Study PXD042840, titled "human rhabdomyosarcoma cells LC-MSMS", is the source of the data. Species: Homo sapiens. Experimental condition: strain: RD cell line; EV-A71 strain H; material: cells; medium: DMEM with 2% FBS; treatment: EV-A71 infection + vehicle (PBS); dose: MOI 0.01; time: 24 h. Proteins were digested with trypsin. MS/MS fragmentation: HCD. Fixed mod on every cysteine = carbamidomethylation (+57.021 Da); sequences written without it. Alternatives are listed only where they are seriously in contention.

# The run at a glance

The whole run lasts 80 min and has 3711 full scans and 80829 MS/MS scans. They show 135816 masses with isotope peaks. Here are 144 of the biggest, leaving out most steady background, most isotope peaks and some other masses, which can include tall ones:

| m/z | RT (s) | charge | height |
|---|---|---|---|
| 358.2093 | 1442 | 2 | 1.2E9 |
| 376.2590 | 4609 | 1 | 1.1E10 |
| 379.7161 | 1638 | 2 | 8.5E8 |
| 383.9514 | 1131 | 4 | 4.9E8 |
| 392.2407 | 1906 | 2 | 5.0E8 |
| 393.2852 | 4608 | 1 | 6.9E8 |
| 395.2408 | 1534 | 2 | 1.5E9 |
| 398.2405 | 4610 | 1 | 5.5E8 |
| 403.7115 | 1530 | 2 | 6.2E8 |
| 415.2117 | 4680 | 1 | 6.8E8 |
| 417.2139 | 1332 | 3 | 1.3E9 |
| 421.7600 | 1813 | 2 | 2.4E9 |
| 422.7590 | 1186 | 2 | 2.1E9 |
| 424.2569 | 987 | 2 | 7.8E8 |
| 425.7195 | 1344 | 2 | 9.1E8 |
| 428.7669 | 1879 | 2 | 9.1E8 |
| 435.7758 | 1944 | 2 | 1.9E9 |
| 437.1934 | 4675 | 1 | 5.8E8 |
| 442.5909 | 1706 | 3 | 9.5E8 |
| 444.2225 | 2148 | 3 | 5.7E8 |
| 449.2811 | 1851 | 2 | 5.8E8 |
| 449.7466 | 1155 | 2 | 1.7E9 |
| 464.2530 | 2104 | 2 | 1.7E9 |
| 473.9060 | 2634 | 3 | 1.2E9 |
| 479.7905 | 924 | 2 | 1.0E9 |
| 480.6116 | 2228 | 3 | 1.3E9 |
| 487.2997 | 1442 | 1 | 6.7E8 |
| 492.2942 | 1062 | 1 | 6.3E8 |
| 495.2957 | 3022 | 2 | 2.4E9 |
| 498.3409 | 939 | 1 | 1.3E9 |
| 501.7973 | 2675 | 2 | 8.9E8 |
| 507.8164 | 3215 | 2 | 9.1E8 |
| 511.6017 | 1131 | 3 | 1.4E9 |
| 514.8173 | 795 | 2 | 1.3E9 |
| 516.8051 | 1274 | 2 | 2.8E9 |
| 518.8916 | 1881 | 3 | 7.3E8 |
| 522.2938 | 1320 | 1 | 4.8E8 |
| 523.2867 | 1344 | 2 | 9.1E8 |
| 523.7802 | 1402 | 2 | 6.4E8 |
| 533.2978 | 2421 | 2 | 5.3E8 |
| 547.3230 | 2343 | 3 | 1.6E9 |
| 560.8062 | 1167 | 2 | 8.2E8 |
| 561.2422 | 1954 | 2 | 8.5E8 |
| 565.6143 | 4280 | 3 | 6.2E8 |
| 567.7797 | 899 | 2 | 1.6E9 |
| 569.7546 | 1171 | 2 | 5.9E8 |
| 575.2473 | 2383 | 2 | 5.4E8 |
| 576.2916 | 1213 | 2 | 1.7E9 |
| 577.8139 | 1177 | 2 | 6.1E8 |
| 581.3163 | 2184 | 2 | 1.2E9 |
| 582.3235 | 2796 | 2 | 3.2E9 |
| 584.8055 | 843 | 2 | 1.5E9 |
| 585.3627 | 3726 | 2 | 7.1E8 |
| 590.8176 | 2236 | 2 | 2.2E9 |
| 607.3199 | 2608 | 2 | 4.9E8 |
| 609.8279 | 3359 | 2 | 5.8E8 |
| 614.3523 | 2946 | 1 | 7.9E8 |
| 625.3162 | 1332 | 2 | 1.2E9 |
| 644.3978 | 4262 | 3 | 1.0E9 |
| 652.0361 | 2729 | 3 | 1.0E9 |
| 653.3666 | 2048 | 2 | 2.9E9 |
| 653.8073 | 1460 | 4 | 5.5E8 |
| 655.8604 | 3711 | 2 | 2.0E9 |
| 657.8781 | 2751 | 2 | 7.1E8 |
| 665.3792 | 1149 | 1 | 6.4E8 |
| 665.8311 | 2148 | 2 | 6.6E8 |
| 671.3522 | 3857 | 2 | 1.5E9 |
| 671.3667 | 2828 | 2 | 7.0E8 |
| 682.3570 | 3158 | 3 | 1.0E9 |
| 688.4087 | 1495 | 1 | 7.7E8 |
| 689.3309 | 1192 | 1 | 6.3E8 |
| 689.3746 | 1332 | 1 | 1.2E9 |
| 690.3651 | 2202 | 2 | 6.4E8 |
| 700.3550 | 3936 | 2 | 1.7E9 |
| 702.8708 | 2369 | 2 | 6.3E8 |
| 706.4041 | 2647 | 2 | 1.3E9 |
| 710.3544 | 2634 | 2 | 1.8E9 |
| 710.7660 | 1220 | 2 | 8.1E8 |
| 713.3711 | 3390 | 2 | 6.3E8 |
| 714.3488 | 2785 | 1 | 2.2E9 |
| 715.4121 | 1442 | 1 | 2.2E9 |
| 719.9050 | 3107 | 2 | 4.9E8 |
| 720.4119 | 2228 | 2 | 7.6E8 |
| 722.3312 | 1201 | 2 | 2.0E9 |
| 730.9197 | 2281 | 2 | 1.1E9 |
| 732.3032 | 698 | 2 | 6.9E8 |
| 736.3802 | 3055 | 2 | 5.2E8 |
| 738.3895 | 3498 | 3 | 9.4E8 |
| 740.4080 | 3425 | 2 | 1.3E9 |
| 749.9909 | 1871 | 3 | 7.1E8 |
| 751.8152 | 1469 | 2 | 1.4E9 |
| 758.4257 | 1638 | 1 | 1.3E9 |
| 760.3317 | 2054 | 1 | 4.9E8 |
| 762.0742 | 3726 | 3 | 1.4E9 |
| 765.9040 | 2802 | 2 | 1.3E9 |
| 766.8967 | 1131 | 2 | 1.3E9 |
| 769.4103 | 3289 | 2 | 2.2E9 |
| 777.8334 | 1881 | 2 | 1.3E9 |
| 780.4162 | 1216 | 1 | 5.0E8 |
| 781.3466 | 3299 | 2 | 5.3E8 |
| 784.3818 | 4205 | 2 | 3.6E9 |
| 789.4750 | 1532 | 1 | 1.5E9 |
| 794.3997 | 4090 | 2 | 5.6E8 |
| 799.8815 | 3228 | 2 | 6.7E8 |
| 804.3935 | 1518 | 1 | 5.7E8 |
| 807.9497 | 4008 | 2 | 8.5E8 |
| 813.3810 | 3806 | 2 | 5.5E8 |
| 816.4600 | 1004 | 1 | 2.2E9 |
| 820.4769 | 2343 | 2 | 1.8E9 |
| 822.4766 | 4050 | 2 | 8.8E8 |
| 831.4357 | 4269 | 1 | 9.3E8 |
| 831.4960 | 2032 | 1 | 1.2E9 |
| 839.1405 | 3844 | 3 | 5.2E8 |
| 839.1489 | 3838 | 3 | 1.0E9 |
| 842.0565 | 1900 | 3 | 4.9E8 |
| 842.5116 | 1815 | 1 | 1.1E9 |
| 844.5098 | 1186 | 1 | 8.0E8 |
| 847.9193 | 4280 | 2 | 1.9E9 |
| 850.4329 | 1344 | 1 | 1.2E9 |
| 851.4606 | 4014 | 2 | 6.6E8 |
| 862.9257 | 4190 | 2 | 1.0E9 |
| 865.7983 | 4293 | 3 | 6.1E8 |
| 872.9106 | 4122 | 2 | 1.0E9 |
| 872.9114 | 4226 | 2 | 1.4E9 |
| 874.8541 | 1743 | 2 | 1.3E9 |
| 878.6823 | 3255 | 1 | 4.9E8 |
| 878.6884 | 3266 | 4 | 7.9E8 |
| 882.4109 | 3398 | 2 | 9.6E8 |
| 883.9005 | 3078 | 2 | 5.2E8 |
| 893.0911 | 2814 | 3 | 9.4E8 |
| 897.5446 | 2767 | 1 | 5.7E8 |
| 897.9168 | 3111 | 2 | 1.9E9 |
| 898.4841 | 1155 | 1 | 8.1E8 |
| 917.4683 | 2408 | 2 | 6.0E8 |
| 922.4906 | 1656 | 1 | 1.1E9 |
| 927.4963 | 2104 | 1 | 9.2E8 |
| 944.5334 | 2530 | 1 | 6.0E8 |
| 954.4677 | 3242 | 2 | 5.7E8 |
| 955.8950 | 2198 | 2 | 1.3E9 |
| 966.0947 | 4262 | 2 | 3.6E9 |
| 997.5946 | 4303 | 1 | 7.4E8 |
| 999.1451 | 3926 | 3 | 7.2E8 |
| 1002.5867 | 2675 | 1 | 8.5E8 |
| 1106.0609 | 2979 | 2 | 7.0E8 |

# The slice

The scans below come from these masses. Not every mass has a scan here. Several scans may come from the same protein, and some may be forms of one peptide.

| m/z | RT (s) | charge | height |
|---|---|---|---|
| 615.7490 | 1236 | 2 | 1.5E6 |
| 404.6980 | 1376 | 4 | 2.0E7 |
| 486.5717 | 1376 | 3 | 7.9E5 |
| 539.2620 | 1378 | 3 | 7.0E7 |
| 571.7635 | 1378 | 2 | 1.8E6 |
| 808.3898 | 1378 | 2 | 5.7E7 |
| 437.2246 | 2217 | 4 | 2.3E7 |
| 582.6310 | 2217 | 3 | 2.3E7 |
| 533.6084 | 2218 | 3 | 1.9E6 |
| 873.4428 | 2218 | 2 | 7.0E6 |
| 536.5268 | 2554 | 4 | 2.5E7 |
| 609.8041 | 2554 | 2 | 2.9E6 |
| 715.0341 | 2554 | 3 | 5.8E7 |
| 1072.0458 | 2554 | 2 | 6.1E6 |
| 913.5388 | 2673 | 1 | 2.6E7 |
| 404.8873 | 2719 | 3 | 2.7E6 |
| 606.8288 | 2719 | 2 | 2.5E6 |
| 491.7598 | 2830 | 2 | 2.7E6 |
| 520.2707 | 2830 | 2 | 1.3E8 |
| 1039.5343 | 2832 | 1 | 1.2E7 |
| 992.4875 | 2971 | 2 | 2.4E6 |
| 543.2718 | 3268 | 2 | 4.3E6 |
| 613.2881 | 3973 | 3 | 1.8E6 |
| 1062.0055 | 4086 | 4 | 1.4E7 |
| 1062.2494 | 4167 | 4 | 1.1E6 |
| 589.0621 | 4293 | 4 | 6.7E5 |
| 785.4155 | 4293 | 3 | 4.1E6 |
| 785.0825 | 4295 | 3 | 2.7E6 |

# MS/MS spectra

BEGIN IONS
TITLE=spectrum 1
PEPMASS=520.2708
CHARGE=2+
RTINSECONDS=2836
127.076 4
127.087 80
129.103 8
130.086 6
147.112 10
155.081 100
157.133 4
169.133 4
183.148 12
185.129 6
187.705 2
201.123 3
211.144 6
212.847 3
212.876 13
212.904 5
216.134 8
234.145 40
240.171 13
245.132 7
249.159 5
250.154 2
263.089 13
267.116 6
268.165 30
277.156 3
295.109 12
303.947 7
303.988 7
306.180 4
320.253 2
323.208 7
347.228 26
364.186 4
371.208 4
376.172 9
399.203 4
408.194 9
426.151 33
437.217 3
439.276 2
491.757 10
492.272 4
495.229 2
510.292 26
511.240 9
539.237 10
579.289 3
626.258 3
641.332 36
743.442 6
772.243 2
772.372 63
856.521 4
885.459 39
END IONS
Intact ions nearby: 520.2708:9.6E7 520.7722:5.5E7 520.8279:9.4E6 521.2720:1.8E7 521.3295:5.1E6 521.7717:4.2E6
Fragment annotation:
| m/z | ion |
|---|---|
| 127.087 | a2 |
| 129.103 | y1-H2O |
| 130.086 | y1-NH3 |
| 147.112 | y1 |
| 155.081 | b2 |
| 183.148 | int(PL-CO) |
| 201.123 | int(IS) |
| 211.144 | int(PL) |
| 216.134 | y2-H2O |
| 234.145 | y2 |
| 240.171 | a3 |
| 245.132 | int(LM) |
| 249.159 | int(YI-CO) |
| 250.154 | b3-H2O |
| 263.089 | int(MM) |
| 267.116 | int(MY-CO) |
| 268.165 | b3 |
| 277.156 | int(YI) |
| 295.109 | int(MY) |
| 347.228 | y3 |
| 364.186 | int(YIS) |
| 371.208 | a4 |
| 376.172 | int(LMM) |
| 399.203 | b4 |
| 408.194 | int(MYI) |
| 426.151 | int(MMY) |
| 491.757 | y8++ |
| 495.229 | int(MYIS) |
| 510.292 | y4 |
| 539.237 | int(LMMY) |
| 641.332 | y5 |
| 772.372 | y6 |
| 885.459 | y7 |
First choice: GPLMMYISK - 0.99

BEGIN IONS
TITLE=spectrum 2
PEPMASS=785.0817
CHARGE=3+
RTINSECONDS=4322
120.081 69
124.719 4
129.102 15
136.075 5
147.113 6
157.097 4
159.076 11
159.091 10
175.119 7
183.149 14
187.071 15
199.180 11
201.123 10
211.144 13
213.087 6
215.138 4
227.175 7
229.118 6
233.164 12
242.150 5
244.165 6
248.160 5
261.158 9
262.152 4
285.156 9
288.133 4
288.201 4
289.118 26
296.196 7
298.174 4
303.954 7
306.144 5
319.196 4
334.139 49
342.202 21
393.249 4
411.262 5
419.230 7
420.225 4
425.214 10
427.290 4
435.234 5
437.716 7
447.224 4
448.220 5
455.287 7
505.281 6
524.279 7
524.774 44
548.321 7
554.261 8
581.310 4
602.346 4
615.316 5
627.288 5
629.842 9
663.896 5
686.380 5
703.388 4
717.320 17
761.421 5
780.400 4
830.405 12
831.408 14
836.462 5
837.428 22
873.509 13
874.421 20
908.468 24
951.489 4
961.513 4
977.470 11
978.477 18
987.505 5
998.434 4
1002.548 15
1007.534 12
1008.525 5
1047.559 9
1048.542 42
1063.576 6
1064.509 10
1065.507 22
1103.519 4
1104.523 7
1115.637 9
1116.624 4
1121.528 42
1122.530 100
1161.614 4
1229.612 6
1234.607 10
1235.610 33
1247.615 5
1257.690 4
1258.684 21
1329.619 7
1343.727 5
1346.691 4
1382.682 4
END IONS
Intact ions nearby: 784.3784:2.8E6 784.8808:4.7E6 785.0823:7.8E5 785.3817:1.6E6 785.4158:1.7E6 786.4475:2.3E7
Fragment annotation:
| m/z | ion |
|---|---|
| 120.081 | imm F |
| 129.102 | a2 |
| 136.075 | imm Y |
| 147.113 | y1 |
| 157.097 | b2 |
| 159.091 | imm W |
| 248.160 | y2 |
| 285.156 | b3 |
| 319.196 | y3 |
| 420.225 | a4 |
| 448.220 | b4 |
| 505.281 | y4 |
| 615.316 | y5-H2O |
| 780.400 | y6 |
| 837.428 | y7 |
| 908.468 | y8 |
| 1007.534 | y9 |
| 1229.612 | b11-H2O |
| 1247.615 | b11 |
| 1346.691 | b12 |
First choice: GVQYLNEIKDSVVAGFQWATK - 0.99
Likely co-fragmented peptide: ISLPLPNFSSLNLR/2 at m/z 785.96, with y1 175.119, b2 201.123, y2 288.201, b4 411.262, y7 836.462, y9 1047.559, y11 1257.690

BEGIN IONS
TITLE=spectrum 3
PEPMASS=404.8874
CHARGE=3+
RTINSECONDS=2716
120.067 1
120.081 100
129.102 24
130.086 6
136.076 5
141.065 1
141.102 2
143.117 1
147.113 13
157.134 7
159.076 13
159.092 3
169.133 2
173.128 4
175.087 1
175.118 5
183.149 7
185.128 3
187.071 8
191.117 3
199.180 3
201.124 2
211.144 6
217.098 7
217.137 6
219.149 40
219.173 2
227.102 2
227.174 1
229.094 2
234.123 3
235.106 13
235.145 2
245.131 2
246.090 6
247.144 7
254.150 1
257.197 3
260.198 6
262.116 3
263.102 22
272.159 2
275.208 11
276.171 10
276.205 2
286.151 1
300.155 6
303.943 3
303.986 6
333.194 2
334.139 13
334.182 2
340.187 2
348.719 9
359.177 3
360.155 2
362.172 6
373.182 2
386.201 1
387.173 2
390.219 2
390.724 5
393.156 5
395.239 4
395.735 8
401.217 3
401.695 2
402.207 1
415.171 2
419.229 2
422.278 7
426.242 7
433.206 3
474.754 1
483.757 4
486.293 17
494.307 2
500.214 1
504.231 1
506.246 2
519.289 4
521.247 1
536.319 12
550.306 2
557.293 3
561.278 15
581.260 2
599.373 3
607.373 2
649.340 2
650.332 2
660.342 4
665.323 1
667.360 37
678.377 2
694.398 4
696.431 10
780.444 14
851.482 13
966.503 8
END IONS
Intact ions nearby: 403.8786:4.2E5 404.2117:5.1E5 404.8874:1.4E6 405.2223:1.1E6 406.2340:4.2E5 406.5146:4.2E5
Fragment annotation:
| m/z | ion |
|---|---|
| 120.081 | imm F |
| 129.102 | y1-H2O |
| 130.086 | y1-NH3 |
| 147.113 | y1 |
| 157.134 | int(AI-CO) |
| 159.076 | int(DA-CO) |
| 185.128 | int(AI) |
| 187.071 | int(DA) |
| 217.137 | int(IM-CO) |
| 219.149 | a2 |
| 234.123 | int(NF-CO) |
| 235.106 | int(FD-CO) |
| 245.131 | int(IM) |
| 246.090 | int(MN) |
| 247.144 | b2 |
| 257.197 | y2-H2O |
| 262.116 | int(NF) |
| 263.102 | int(FD) |
| 275.208 | y2 |
| 276.171 | int(FK) |
| 300.155 | int(DAI) |
| 334.139 | int(FDA) |
| 334.182 | y5++ |
| 359.177 | int(IMN) |
| 362.172 | b3 |
| 390.724 | y6++ |
| 393.156 | int(MNF) |
| 422.278 | y3 |
| 426.242 | y7++ |
| 433.206 | b4 |
| 474.754 | y8-H2O++ |
| 483.757 | y8++ |
| 506.246 | int(IMNF) |
| 519.289 | y4-NH3 |
| 536.319 | y4 |
| 557.293 | y9++ |
| 650.332 | y5-NH3 |
| 667.360 | y5 |
| 780.444 | y6 |
| 851.482 | y7 |
| 966.503 | y8 |
First choice: VFDAIMNFKK - 0.99

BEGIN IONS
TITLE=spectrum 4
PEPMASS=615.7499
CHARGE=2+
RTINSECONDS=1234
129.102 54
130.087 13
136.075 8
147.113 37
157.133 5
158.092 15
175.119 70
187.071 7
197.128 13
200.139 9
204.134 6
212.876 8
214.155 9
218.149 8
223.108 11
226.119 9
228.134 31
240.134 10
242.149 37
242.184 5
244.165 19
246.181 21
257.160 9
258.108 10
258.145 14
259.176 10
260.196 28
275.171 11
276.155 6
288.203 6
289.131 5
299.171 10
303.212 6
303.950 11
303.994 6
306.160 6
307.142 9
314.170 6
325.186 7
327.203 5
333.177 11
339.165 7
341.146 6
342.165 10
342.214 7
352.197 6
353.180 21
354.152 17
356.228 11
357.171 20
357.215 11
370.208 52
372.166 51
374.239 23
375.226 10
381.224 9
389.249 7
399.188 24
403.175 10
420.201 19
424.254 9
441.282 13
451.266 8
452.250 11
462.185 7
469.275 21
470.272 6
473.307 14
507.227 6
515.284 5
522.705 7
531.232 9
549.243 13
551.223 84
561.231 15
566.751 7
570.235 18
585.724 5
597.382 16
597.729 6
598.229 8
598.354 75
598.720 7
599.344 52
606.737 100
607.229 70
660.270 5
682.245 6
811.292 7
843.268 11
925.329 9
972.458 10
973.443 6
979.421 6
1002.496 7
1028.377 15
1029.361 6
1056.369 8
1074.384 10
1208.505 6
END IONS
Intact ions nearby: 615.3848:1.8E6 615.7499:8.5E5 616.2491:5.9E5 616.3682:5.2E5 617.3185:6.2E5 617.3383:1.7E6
Fragment annotation:
| m/z | ion |
|---|---|
| 158.092 | y1-NH3 |
| 175.119 | y1 |
| 187.071 | b2 |
| 242.149 | int(GAL) |
| 258.108 | b3 |
| 289.131 | y2-NH3 |
| 306.160 | y2 |
| 353.180 | b4-H2O |
| 403.175 | y3-NH3 |
| 420.201 | y3 |
| 531.232 | y4-H2O |
| 549.243 | y4 |
| 551.223 | y9++ |
| 606.737 | parent-H2O++ |
| 607.229 | parent-NH3++ |
| 682.245 | b6 |
| 811.292 | b7 |
| 843.268 | y6-NH3 |
| 925.329 | b8 |
| 1028.377 | a9 |
| 1056.369 | b9 |
First choice: EGALCEENMR with a sodium ion in place of a proton (+21.982 Da); the site is not settled - 0.90

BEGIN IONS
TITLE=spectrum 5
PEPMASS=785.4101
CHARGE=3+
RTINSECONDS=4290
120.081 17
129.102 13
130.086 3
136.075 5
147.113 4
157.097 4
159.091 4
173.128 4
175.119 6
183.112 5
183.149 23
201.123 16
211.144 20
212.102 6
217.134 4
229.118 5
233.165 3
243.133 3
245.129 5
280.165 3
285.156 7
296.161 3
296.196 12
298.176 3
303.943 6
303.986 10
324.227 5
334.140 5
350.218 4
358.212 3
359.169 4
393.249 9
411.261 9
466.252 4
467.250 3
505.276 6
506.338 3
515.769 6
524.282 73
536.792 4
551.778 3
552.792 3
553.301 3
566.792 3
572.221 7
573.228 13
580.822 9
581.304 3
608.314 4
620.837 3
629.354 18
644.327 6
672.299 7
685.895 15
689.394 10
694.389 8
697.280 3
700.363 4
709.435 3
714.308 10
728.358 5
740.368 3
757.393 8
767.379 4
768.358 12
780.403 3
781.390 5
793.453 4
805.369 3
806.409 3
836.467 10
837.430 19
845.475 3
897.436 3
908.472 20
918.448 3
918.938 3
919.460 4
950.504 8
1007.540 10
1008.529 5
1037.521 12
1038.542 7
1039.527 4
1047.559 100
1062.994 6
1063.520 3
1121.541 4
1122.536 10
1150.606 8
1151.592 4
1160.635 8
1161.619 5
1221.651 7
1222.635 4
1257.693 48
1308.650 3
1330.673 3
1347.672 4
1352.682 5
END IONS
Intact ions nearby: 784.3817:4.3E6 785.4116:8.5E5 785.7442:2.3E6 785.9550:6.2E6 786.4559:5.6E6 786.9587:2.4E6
Against scan 2, the neutral mass is about 0.99 Da heavier. The peaks in common include scan 2's b2, b3, y1, y4, y6, y7, y8 and y9. Shifted by that mass: scan 2's b12 to 1347.672.
Fragment annotation:
| m/z | ion |
|---|---|
| 120.081 | imm F |
| 129.102 | a2 |
| 130.086 | y1-NH3 |
| 136.075 | imm Y |
| 147.113 | y1 |
| 157.097 | b2 |
| 159.091 | imm W |
| 285.156 | b3 |
| 505.276 | y4 |
| 581.304 | b10++ |
| 780.403 | y6 |
| 805.369 | b7 |
| 837.430 | y7 |
| 908.472 | y8 |
| 918.448 | b8 |
| 1007.540 | y9 |
| 1308.650 | y12 |
| 1330.673 | b12-NH3 |
| 1347.672 | b12 |
First choice: GVQYLN(deam)EIKDSVVAGFQWATK - 0.90

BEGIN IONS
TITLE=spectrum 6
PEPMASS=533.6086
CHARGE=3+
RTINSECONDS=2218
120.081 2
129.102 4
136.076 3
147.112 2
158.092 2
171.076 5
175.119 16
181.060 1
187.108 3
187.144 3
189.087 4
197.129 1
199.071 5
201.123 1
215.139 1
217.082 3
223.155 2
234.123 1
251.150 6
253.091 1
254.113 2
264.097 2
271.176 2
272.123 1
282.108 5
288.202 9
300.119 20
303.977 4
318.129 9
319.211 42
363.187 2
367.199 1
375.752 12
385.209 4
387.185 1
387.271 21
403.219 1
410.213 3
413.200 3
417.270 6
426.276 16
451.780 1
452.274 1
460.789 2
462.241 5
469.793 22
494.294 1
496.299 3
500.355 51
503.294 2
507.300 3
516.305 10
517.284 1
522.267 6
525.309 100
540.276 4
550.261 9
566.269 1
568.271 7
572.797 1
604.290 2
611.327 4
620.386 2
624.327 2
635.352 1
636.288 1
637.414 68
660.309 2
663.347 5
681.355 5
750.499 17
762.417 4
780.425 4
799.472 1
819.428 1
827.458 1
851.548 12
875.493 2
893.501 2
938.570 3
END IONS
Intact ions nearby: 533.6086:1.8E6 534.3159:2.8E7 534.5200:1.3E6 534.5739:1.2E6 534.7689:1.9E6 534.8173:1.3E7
Fragment annotation:
| m/z | ion |
|---|---|
| 158.092 | y1-NH3 |
| 175.119 | y1 |
| 187.108 | a2 |
| 410.213 | y7++ |
| 462.241 | y12+++ |
| 496.299 | y4 |
| 517.284 | y9++ |
| 611.327 | y5 |
| 624.327 | y11++ |
| 819.428 | y7 |
First choice: DVHDVTLHADAIHR - 0.55

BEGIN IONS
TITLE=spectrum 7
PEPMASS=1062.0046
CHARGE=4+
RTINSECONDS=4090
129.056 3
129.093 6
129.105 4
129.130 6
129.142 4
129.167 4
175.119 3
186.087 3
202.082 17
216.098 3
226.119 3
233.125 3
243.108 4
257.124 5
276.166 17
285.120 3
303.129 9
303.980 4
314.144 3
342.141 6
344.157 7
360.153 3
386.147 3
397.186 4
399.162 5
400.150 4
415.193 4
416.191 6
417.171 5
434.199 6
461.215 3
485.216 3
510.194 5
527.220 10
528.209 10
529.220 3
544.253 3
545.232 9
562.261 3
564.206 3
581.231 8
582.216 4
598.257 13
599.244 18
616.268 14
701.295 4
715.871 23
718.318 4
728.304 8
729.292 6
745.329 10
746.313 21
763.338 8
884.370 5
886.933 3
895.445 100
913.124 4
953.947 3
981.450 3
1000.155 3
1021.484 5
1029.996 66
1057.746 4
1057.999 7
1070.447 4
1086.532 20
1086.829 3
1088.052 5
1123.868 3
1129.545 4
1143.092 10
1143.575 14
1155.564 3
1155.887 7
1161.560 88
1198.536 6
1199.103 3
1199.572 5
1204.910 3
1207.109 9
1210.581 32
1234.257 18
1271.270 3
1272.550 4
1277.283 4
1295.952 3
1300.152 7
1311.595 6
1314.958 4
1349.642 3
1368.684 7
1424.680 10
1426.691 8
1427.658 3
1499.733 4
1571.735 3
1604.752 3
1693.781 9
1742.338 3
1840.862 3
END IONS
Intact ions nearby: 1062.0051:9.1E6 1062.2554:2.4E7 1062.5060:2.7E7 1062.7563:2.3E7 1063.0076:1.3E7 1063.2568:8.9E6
Fragment annotation:
| m/z | ion |
|---|---|
| 175.119 | y1 |
| 186.087 | int(GQ) |
| 202.082 | b2 |
| 216.098 | int(NT) |
| 226.119 | int(PQ) |
| 243.108 | int(GGQ) |
| 257.124 | int(GQA) |
| 276.166 | y2 |
| 285.120 | b3-H2O |
| 303.129 | b3 |
| 314.144 | int(GGQA) |
| 342.141 | b4-H2O |
| 344.157 | int(TGGQ) |
| 360.153 | b4 |
| 386.147 | int(PQC) |
| 399.162 | b5-H2O |
| 400.150 | b5-NH3 |
| 417.171 | b5 |
| 485.216 | int(PQCV) |
| 527.220 | b6-H2O |
| 528.209 | b6-NH3 |
| 545.232 | b6 |
| 598.257 | b7-H2O |
| 599.244 | b7-NH3 |
| 616.268 | b7 |
| 715.871 | y13++ |
| 745.329 | b8-H2O |
| 746.313 | b8-NH3 |
| 763.338 | b8 |
| 886.933 | y16-NH3++ |
| 895.445 | y16++ |
| 1000.155 | y26+++ |
| 1021.484 | y19-NH3++ |
| 1029.996 | y19++ |
| 1057.746 | parent-NH3++++ |
| 1057.999 | parent-NH3++++ 13C |
| 1086.532 | y20++ |
| 1143.092 | y21++ |
| 1161.560 | y30+++ |
| 1207.109 | y22++ |
| 1210.581 | y31+++ |
| 1234.257 | y32+++ |
| 1295.952 | y34+++ |
| 1300.152 | y23++ |
| 1314.958 | y35+++ |
| 1368.684 | y24++ |
| 1499.733 | y26++ |
First choice: SNTGGQAFPQCVFDHWQILPGDPFDNSSRPSQVVAETR - 0.99

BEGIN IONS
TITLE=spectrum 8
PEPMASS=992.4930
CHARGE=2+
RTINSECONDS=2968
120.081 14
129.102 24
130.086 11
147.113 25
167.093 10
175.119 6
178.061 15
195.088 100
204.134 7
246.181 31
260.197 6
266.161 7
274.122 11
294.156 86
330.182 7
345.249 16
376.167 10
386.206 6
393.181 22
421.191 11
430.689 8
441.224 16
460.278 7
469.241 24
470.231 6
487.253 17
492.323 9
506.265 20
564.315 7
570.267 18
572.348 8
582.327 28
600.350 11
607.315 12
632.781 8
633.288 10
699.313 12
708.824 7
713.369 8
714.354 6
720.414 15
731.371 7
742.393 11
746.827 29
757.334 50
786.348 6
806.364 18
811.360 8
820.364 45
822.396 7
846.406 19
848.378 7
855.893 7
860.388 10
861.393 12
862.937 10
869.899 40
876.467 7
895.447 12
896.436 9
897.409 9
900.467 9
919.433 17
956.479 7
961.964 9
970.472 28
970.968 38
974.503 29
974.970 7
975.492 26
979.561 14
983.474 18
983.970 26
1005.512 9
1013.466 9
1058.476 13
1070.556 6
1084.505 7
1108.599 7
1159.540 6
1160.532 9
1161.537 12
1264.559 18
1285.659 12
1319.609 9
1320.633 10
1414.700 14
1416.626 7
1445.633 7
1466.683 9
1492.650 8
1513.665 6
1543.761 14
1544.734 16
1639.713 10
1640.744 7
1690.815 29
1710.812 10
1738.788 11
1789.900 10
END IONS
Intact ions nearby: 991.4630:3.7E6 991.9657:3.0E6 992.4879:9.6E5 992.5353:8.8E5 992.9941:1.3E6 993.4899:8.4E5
Fragment annotation: nothing assigned
First choice: no peptide assigned

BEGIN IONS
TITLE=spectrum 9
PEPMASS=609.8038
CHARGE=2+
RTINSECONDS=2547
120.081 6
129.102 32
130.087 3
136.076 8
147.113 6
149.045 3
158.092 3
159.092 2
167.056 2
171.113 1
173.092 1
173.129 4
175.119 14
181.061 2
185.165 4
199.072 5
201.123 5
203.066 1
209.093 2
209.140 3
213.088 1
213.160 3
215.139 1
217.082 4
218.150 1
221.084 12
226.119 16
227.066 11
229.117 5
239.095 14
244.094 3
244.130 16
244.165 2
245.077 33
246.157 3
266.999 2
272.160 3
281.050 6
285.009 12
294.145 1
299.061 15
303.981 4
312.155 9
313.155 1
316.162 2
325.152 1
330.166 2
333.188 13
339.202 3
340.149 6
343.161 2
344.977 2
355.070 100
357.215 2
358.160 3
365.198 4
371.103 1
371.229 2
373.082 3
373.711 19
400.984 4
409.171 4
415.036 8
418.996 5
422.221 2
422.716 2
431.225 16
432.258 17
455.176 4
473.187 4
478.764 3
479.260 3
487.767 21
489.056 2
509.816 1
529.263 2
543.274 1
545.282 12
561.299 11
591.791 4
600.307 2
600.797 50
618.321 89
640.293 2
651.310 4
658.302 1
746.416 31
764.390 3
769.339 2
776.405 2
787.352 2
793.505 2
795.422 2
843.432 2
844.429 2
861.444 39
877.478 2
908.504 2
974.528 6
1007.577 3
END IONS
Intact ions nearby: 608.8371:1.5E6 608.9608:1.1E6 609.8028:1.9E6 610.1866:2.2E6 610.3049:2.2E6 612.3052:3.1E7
Fragment annotation:
| m/z | ion |
|---|---|
| 158.092 | y1-NH3 |
| 175.119 | y1 |
| 201.123 | int(DI-CO) |
| 217.082 | a2 |
| 227.066 | b2-H2O |
| 229.117 | int(DI) |
| 244.130 | int(DK) |
| 245.077 | b2 |
| 246.157 | y2 |
| 316.162 | y3-NH3 |
| 330.166 | a3 |
| 333.188 | y3 |
| 340.149 | b3-H2O |
| 357.215 | int(IDK) |
| 358.160 | b3 |
| 365.198 | y7-NH3++ |
| 373.711 | y7++ |
| 422.221 | y8-H2O++ |
| 422.716 | y8-NH3++ |
| 431.225 | y8++ |
| 432.258 | y4 |
| 455.176 | b4-H2O |
| 473.187 | b4 |
| 478.764 | y9-H2O++ |
| 487.767 | y9++ |
| 545.282 | y10++ |
| 561.299 | y5 |
| 600.307 | y6-H2O |
| 600.797 | parent-H2O++ |
| 618.321 | y6 |
| 640.293 | b6-H2O |
| 658.302 | b6 |
| 746.416 | y7 |
| 769.339 | b7-H2O |
| 787.352 | b7 |
| 843.432 | y8-H2O |
| 861.444 | y8 |
| 974.528 | y9 |
First choice: EDIDKGEVSAR - 0.99

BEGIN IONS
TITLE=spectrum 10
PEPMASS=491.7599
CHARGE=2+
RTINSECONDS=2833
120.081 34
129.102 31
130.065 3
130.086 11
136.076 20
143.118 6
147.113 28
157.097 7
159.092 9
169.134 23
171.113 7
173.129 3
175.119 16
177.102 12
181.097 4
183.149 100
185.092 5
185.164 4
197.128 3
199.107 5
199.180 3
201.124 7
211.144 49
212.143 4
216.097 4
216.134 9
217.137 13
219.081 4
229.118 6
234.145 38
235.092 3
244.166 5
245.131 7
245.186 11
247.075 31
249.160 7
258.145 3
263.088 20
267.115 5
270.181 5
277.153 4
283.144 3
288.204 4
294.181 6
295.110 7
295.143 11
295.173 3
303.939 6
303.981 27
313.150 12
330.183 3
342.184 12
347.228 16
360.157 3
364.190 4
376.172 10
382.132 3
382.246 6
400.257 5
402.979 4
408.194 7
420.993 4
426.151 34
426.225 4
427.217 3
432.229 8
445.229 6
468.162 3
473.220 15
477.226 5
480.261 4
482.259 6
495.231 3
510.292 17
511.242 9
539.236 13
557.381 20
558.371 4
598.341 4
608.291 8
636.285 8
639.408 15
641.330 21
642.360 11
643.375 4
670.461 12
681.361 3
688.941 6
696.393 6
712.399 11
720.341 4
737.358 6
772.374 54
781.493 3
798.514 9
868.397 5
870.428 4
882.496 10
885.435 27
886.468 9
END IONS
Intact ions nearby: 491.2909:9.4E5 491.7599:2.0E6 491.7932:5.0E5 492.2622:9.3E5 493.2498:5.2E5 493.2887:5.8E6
Against scan 1, this peptide measures about 57.02 Da lighter. The two peak together, so the shorter may have broken off the longer in the ion source. Shared peaks include that scan's y1, y2, y3, y4, y5 and y6. Moved by the same mass: scan 1's b3 to 211.144 (b2 here), b4 to 342.184 (b3 here).
Fragment annotation:
| m/z | ion |
|---|---|
| 129.102 | y1-H2O |
| 130.086 | y1-NH3 |
| 136.076 | imm Y |
| 147.113 | y1 |
| 183.149 | a2 |
| 211.144 | b2 |
| 216.134 | y2-H2O |
| 234.145 | y2 |
| 342.184 | b3 |
| 347.228 | y3 |
| 376.172 | int(LMM) |
| 408.194 | int(MYI) |
| 426.151 | int(MMY) |
| 445.229 | a4 |
| 473.220 | b4 |
| 510.292 | y4 |
| 539.236 | int(LMMY) |
| 608.291 | a5 |
| 636.285 | b5 |
| 641.330 | y5 |
| 772.374 | y6 |
First choice: PLMMYISK - 0.99

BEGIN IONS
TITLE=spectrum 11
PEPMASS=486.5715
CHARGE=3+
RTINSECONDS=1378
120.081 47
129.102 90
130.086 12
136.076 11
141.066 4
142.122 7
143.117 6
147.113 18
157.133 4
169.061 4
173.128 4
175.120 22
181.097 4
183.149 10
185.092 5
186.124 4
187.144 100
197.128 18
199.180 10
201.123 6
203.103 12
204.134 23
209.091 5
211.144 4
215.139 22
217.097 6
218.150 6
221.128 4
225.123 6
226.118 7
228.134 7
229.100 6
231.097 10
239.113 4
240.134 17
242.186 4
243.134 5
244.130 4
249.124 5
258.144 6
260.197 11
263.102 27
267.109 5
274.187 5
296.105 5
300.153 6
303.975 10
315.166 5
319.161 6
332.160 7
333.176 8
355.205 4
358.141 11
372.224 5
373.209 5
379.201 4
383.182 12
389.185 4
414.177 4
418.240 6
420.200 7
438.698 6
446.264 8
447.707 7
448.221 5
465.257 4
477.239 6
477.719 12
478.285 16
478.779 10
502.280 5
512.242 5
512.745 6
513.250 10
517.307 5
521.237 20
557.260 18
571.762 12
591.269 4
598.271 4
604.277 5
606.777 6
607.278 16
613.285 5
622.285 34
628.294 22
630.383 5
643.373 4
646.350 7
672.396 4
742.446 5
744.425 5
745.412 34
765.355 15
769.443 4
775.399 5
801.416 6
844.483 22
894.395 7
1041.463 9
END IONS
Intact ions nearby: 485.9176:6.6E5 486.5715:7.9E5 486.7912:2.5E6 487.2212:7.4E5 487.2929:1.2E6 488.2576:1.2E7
Fragment annotation:
| m/z | ion |
|---|---|
| 120.081 | imm F |
| 175.120 | y1 |
| 187.144 | a2 |
| 197.128 | b2-H2O |
| 215.139 | b2 |
| 383.182 | y6++ |
| 414.177 | int(FEH) |
| 420.200 | y3 |
| 438.698 | y7-H2O++ |
| 447.707 | y7++ |
| 521.237 | y8++ |
| 557.260 | y4 |
| 571.762 | y9++ |
| 613.285 | y10-H2O++ |
| 622.285 | y10++ |
| 628.294 | y5 |
| 765.355 | y6 |
| 894.395 | y7 |
| 1041.463 | y8 |
First choice: TITTFEHAHNMR - 0.99

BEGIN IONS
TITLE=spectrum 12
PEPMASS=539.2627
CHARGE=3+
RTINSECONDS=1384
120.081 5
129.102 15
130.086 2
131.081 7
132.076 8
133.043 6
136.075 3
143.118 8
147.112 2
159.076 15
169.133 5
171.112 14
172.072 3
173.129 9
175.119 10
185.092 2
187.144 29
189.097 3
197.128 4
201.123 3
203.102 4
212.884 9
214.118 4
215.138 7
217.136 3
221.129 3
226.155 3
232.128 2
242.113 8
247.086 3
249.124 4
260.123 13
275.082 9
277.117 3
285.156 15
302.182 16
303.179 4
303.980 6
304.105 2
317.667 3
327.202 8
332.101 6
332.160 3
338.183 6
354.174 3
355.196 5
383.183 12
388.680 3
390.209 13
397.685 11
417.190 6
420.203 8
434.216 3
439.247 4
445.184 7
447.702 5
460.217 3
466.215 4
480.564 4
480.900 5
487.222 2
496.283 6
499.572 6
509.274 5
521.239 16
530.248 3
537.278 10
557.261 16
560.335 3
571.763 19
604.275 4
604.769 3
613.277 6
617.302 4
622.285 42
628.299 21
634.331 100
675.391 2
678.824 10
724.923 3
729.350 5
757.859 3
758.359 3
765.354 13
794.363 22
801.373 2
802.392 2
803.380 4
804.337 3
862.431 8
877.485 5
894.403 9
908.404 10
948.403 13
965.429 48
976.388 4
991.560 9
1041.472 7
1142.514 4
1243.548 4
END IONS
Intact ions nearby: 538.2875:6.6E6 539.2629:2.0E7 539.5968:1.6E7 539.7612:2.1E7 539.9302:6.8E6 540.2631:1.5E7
Compared with scan 11, the neutral mass is about 158.07 Da heavier. The two peak together, so the shorter may have broken off the longer in the ion source. The peaks in common include scan 11's y6, y6++, y7, y7++, y8, y8++, y9++ and y10++.
Fragment annotation:
| m/z | ion |
|---|---|
| 120.081 | imm F |
| 131.081 | a2 |
| 159.076 | b2 |
| 175.119 | y1 |
| 232.128 | a3 |
| 242.113 | b3-H2O |
| 260.123 | b3 |
| 355.196 | b4-H2O |
| 383.183 | y6++ |
| 420.203 | y3 |
| 447.702 | y7++ |
| 521.239 | y8++ |
| 557.261 | y4 |
| 571.763 | y9++ |
| 613.277 | y10-H2O++ |
| 622.285 | y10++ |
| 628.299 | y5 |
| 678.824 | y11++ |
| 729.350 | y12++ |
| 757.859 | y13++ |
| 758.359 | y13++ 13C |
| 765.354 | y6 |
| 894.403 | y7 |
| 1041.472 | y8 |
| 1142.514 | y9 |
| 1243.548 | y10 |
First choice: TGTITTFEHAHNMR - 0.99

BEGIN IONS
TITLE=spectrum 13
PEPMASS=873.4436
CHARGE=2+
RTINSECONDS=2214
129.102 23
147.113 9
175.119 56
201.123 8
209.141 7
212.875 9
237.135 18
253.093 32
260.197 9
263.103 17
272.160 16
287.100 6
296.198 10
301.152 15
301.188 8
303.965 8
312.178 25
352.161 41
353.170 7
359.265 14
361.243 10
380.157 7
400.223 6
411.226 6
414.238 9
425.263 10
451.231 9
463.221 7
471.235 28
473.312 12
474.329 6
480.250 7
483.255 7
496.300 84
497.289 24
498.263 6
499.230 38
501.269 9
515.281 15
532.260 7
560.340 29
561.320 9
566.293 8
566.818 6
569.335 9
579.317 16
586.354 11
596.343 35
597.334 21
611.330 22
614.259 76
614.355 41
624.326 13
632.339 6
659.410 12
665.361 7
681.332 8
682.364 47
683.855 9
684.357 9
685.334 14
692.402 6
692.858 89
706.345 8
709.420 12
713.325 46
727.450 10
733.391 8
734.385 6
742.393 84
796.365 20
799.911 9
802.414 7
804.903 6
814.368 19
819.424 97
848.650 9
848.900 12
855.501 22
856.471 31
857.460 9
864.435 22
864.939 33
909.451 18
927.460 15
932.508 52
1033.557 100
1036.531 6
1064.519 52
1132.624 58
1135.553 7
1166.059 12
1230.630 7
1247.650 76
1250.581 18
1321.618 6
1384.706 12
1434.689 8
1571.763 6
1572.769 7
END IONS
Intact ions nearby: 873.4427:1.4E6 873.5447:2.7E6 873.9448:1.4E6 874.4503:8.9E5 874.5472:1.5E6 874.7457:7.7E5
Fragment annotation:
| m/z | ion |
|---|---|
| 175.119 | y1 |
| 201.123 | int(VT) |
| 209.141 | int(VH-CO) |
| 237.135 | int(VH) |
| 253.093 | int(HD) |
| 263.103 | b2 |
| 312.178 | y2 |
| 352.161 | int(DVH) |
| 425.263 | y3 |
| 451.231 | int(VHDV) |
| 471.235 | a4 |
| 496.300 | y4 |
| 499.230 | b4 |
| 566.818 | y10++ |
| 611.330 | y5 |
| 614.259 | b5 |
| 624.326 | y11++ |
| 682.364 | y6 |
| 683.855 | y12-H2O++ |
| 684.357 | y12-H2O++ 13C |
| 685.334 | a6 |
| 692.858 | y12++ |
| 713.325 | b6 |
| 733.391 | y13-H2O++ |
| 742.393 | y13++ |
| 796.365 | b7-H2O |
| 799.911 | y14++ |
| 814.368 | b7 |
| 819.424 | y7 |
| 864.435 | parent-H2O++ |
| 864.939 | parent-H2O++ 13C |
| 909.451 | b8-H2O |
| 927.460 | b8 |
| 932.508 | y8 |
| 1033.557 | y9 |
| 1064.519 | b9 |
| 1132.624 | y10 |
| 1135.553 | b10 |
| 1230.630 | y11-NH3 |
| 1247.650 | y11 |
| 1250.581 | b11 |
| 1321.618 | b12 |
| 1384.706 | y12 |
| 1571.763 | b14 |
| 1572.769 | b14 13C |
First choice: FDVHDVTLHADAIHR - 0.99

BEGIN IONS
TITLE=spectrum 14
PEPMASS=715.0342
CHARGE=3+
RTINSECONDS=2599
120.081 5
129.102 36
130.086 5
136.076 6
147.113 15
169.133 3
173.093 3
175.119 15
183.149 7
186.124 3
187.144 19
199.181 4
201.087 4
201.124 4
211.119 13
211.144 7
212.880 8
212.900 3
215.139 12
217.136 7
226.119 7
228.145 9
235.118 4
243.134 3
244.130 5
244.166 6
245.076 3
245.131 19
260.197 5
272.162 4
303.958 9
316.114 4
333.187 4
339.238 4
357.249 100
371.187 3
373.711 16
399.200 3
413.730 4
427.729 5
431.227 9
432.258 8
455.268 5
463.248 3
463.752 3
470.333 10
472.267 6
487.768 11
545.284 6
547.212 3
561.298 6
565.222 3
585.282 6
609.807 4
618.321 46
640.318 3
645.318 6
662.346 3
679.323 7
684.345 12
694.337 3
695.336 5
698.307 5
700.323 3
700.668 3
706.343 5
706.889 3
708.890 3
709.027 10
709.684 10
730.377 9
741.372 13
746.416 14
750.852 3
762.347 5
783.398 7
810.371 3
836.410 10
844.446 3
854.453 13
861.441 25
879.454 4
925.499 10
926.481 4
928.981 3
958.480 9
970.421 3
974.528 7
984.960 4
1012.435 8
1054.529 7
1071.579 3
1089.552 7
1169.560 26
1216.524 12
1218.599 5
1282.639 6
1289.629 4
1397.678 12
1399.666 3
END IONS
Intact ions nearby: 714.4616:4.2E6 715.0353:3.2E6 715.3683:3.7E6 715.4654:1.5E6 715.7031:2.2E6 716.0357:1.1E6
Compared with scan 9, the neutral mass is about 924.49 Da heavier. The two peak together, so the shorter may have broken off the longer in the ion source. Recurring here: scan 9's y6, y7, y7++, y8, y8++, y9, y9++ and y10++. Shifted by that mass: that scan's b2 to 1169.560 (b11 here), b3 to 1282.639 (b12 here), b4 to 1397.678 (b13 here).
Fragment annotation:
| m/z | ion |
|---|---|
| 120.081 | imm F |
| 173.093 | int(AE-CO) |
| 175.119 | y1 |
| 186.124 | int(KG) |
| 201.087 | int(AE) |
| 211.119 | b2-NH3 |
| 217.136 | int(PF-CO) |
| 228.145 | b2 |
| 244.130 | int(DK) |
| 245.076 | int(ED) |
| 245.131 | int(PF) |
| 316.114 | int(AED) |
| 333.187 | y3 |
| 371.187 | b7++ |
| 373.711 | y7++ |
| 427.729 | b8++ |
| 431.227 | y8++ |
| 432.258 | y4 |
| 463.248 | b9++ |
| 463.752 | b9++ 13C |
| 472.267 | b4 |
| 487.768 | y9++ |
| 545.284 | y10++ |
| 561.298 | y5 |
| 585.282 | b11++ |
| 609.807 | y11++ |
| 618.321 | y6 |
| 645.318 | y12++ |
| 684.345 | b6 |
| 709.027 | parent-H2O+++ |
| 730.377 | y14++ |
| 741.372 | b7 |
| 746.416 | y7 |
| 836.410 | y16++ |
| 854.453 | b8 |
| 861.441 | y8 |
| 925.499 | b9 |
| 958.480 | y18++ |
| 974.528 | y9 |
| 1054.529 | b10 |
| 1089.552 | y10 |
| 1169.560 | b11 |
| 1218.599 | y11 |
| 1282.639 | b12 |
| 1289.629 | y12 |
| 1397.678 | b13 |
First choice: ARPFPDGLAEDIDKGEVSAR - 0.99

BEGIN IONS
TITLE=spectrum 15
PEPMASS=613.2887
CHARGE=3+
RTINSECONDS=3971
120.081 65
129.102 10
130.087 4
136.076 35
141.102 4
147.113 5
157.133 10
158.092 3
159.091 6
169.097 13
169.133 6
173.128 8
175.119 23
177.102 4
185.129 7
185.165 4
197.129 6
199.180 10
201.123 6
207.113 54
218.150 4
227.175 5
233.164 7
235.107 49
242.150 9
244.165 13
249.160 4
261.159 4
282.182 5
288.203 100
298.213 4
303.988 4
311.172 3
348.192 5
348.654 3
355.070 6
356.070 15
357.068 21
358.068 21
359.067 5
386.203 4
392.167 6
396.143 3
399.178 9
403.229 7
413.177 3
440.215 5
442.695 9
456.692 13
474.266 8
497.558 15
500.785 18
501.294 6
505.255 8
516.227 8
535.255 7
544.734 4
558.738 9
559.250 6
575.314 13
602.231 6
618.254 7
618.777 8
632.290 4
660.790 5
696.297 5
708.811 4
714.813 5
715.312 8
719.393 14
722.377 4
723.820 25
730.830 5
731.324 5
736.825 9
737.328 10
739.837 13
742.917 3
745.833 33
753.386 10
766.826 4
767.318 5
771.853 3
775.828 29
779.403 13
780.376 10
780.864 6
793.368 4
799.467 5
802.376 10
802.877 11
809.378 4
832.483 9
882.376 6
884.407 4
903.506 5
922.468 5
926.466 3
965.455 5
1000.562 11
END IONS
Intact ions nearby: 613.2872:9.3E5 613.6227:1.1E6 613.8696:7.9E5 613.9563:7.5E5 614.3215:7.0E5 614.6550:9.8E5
Fragment annotation:
| m/z | ion |
|---|---|
| 120.081 | imm F |
| 136.076 | imm Y |
| 158.092 | y1-NH3 |
| 169.133 | int(PV-CO) |
| 175.119 | y1 |
| 197.129 | int(PV) |
| 207.113 | a2 |
| 235.107 | b2 |
| 288.203 | y2 |
| 311.172 | int(PVN) |
| 348.192 | b3 |
| 386.203 | y3-NH3 |
| 403.229 | y3 |
| 474.266 | y4 |
| 497.558 | y13+++ |
| 535.255 | y14+++ |
| 575.314 | y5 |
| 722.377 | y6 |
| 736.825 | y13-H2O++ |
| 737.328 | y13-H2O++ 13C |
| 745.833 | y13++ |
| 779.403 | y7 |
| 793.368 | y14-H2O++ |
| 802.376 | y14++ |
| 802.877 | y14++ 13C |
| 926.466 | y8 |
First choice: AYLPVNESFGFTADLR with a calcium ion in place of two protons (+37.947 Da) (unlocalised) - 0.90

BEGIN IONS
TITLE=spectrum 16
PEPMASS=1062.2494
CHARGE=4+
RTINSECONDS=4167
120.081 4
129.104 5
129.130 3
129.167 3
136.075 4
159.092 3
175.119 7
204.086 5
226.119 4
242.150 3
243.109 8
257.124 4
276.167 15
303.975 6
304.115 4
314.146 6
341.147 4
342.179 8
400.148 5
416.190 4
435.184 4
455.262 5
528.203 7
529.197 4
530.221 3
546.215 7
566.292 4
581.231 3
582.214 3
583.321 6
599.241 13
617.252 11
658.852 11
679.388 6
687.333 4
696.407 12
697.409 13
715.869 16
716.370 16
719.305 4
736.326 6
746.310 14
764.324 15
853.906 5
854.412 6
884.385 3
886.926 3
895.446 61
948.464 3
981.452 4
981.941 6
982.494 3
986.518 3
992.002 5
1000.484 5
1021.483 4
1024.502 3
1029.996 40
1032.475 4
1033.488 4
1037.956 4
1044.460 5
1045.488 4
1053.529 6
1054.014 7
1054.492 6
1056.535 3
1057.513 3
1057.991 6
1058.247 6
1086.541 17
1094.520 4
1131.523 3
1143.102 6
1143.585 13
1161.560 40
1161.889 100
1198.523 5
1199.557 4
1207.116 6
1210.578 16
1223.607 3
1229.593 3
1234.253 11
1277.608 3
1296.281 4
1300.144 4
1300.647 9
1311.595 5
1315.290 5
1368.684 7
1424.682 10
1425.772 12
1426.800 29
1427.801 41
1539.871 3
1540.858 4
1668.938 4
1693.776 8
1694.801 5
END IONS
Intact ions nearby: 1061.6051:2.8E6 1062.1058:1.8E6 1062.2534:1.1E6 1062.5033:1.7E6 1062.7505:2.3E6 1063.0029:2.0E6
Against scan 7, the neutral mass is about 0.98 Da heavier. The peaks in common include scan 7's y20++, y21++, y22++, y23++, y24++, y30+++, y31+++ and y32+++. Moved by the same mass: scan 7's b3 to 304.115, b6 to 546.215, b7 to 617.252, b8 to 764.324.
Fragment annotation:
| m/z | ion |
|---|---|
| 120.081 | imm F |
| 159.092 | imm W |
| 175.119 | y1 |
| 226.119 | int(PQ) |
| 242.150 | int(QI) |
| 243.109 | int(GGQ) |
| 257.124 | int(GQA) |
| 276.167 | y2 |
| 304.115 | b3 |
| 314.146 | int(GGQA) |
| 400.148 | b5-H2O |
| 528.203 | b6-H2O |
| 529.197 | b6-NH3 |
| 546.215 | b6 |
| 599.241 | b7-H2O |
| 617.252 | b7 |
| 658.852 | y12++ |
| 715.869 | y13++ |
| 716.370 | y13++ 13C |
| 736.326 | a8 |
| 746.310 | b8-H2O |
| 764.324 | b8 |
| 886.926 | y16-NH3++ |
| 895.446 | y16++ |
| 981.452 | y18++ |
| 986.518 | y9 |
| 1021.483 | y19-NH3++ |
| 1029.996 | y19++ |
| 1037.956 | b18++ |
| 1057.991 | parent-NH3++++ |
| 1058.247 | parent-NH3++++ 13C |
| 1086.541 | y20++ |
| 1094.520 | b19++ |
| 1143.102 | y21++ |
| 1161.560 | y30+++ |
| 1161.889 | y30+++ 13C |
| 1207.116 | y22++ |
| 1210.578 | y31+++ |
| 1234.253 | y32+++ |
| 1300.144 | y23++ |
| 1300.647 | y23++ 13C |
| 1368.684 | y24++ |
First choice: SN(deam)TGGQAFPQCVFDHWQILPGDPFDNSSRPSQVVAETR - 0.85

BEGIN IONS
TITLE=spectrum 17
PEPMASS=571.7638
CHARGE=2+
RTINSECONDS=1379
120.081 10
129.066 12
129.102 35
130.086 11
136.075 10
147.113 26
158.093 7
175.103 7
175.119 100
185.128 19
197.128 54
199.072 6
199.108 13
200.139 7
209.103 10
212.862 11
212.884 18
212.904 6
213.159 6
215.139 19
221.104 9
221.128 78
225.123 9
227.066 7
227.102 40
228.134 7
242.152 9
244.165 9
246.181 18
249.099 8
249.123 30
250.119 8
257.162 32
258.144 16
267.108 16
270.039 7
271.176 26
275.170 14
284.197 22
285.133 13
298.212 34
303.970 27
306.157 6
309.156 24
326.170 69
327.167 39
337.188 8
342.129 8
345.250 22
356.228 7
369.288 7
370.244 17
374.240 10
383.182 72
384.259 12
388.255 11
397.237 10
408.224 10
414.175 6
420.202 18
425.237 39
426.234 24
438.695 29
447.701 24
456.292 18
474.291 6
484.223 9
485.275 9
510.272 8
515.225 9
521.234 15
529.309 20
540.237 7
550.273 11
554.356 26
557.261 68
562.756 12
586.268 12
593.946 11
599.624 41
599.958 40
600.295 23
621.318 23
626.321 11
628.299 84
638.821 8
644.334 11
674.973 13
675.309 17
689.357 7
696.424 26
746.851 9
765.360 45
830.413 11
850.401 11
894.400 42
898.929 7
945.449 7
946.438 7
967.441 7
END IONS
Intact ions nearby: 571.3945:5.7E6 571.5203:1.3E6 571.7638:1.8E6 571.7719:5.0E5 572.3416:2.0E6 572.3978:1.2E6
Compared with scan 11, this peptide measures about 315.18 Da lighter. The two peak together, so the shorter may have broken off the longer in the ion source. The peaks in common include scan 11's y3, y4, y5, y6, y6++, y7, y7++ and y8++.
Fragment annotation:
| m/z | ion |
|---|---|
| 120.081 | imm F |
| 158.093 | y1-NH3 |
| 175.119 | y1 |
| 221.128 | a2 |
| 249.123 | b2 |
| 306.157 | y2 |
| 383.182 | y6++ |
| 414.175 | int(FEH) |
| 420.202 | y3 |
| 438.695 | y7-H2O++ |
| 447.701 | y7++ |
| 515.225 | b4 |
| 521.234 | y8++ |
| 540.237 | y4-NH3 |
| 557.261 | y4 |
| 562.756 | parent-H2O++ |
| 628.299 | y5 |
| 765.360 | y6 |
| 894.400 | y7 |
First choice: TFEHAHNMR - 0.99

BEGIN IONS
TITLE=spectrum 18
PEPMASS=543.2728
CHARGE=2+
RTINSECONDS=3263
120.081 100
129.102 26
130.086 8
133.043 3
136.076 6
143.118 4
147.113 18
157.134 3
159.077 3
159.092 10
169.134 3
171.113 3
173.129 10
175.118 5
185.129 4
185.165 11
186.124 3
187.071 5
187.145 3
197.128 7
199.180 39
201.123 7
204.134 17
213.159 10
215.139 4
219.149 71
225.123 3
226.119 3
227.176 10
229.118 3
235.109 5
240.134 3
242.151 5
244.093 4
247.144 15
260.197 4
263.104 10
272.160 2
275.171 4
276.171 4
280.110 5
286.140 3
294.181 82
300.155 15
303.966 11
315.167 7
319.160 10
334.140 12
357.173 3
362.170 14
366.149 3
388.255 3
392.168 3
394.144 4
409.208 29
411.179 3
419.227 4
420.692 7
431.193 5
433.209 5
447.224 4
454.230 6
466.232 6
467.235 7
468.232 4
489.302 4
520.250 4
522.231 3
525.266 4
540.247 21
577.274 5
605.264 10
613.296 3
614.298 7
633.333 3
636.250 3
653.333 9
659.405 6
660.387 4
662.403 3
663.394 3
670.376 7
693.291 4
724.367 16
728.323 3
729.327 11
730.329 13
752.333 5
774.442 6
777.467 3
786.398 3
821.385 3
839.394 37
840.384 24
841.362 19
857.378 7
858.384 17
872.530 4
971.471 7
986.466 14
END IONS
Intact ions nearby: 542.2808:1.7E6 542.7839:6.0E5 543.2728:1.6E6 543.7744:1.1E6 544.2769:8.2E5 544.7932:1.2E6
Relative to scan 3, this peptide measures about 127.11 Da lighter. Shared peaks include scan 3's b2, b3, b4 and y1. Shifted by that mass: scan 3's y4 to 409.208 (y3 here), y5 to 540.247 (y4 here), y6 to 653.333 (y5 here), y7 to 724.367 (y6 here), y8 to 839.394 (y7 here).
Fragment annotation:
| m/z | ion |
|---|---|
| 120.081 | imm F |
| 129.102 | y1-H2O |
| 130.086 | y1-NH3 |
| 147.113 | y1 |
| 157.134 | int(AI-CO) |
| 159.077 | int(DA-CO) |
| 185.129 | int(AI) |
| 187.071 | int(DA) |
| 219.149 | a2 |
| 235.109 | int(FD-CO) |
| 247.144 | b2 |
| 263.104 | int(FD) |
| 276.171 | y2-H2O |
| 294.181 | y2 |
| 300.155 | int(DAI) |
| 334.140 | int(FDA) |
| 362.170 | b3 |
| 394.144 | int(MN(deam)F) |
| 409.208 | y3 |
| 431.193 | int(DAIM) |
| 433.209 | b4 |
| 447.224 | int(FDAI) |
| 540.247 | y4 |
| 653.333 | y5 |
| 724.367 | y6 |
| 821.385 | y7-H2O |
| 839.394 | y7 |
| 986.466 | y8 |
First choice: VFDAIMN(deam)FK - 0.99

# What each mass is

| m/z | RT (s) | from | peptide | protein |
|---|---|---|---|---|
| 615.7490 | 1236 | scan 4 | EGALCEENMR with a sodium ion in place of a proton (+21.982 Da) (unlocalised) | EEF2 |
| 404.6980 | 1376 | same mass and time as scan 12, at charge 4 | TGTITTFEHAHNMR | EEF2 |
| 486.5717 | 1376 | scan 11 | TITTFEHAHNMR | EEF2 |
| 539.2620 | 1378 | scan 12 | TGTITTFEHAHNMR | EEF2 |
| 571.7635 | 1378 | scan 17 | TFEHAHNMR | EEF2 |
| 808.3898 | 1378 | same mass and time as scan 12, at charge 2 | TGTITTFEHAHNMR | EEF2 |
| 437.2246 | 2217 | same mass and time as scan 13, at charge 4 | FDVHDVTLHADAIHR | EEF2 |
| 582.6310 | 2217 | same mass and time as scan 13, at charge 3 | FDVHDVTLHADAIHR | EEF2 |
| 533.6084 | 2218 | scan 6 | DVHDVTLHADAIHR (uncertain) | EEF2, if the peptide is right |
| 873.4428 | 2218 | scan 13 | FDVHDVTLHADAIHR | EEF2 |
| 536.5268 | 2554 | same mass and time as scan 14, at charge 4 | ARPFPDGLAEDIDKGEVSAR | EEF2 |
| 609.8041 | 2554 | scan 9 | EDIDKGEVSAR | EEF2 |
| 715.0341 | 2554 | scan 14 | ARPFPDGLAEDIDKGEVSAR | EEF2 |
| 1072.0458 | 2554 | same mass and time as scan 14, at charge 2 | ARPFPDGLAEDIDKGEVSAR | EEF2 |
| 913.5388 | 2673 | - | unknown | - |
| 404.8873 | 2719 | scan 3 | VFDAIMNFKK | EEF2 |
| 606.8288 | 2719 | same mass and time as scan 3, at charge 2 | VFDAIMNFKK | EEF2 |
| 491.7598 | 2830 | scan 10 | PLMMYISK | EEF2 |
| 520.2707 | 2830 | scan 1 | GPLMMYISK | EEF2 |
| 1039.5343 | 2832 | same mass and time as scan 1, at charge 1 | GPLMMYISK | EEF2 |
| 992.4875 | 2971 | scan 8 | unknown | - |
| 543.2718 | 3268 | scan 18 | VFDAIMN(deam)FK | EEF2 |
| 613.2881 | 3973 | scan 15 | AYLPVNESFGFTADLR with a calcium ion in place of two protons (+37.947 Da); the site is not settled | EEF2 |
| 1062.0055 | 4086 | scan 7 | SNTGGQAFPQCVFDHWQILPGDPFDNSSRPSQVVAETR | EEF2 |
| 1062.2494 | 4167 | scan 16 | SN(deam)TGGQAFPQCVFDHWQILPGDPFDNSSRPSQVVAETR | EEF2 |
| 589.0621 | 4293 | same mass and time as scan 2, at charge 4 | GVQYLNEIKDSVVAGFQWATK | EEF2 |
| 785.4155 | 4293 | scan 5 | GVQYLN(deam)EIKDSVVAGFQWATK | EEF2 |
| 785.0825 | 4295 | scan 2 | GVQYLNEIKDSVVAGFQWATK | EEF2 |

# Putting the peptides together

- Scans 1, 2, 3, 4, 5, 7, 9, 10, 11, 12, 13, 14, 15, 16, 17 and 18: 14 peptides of Elongation factor 2 (EEF2, P13639). These scans cover residues 300-309, 392-400, 482-495, 606-625, 668-698, 702-716 and 786-839 of its 858 residues. Scan 6 may belong here too.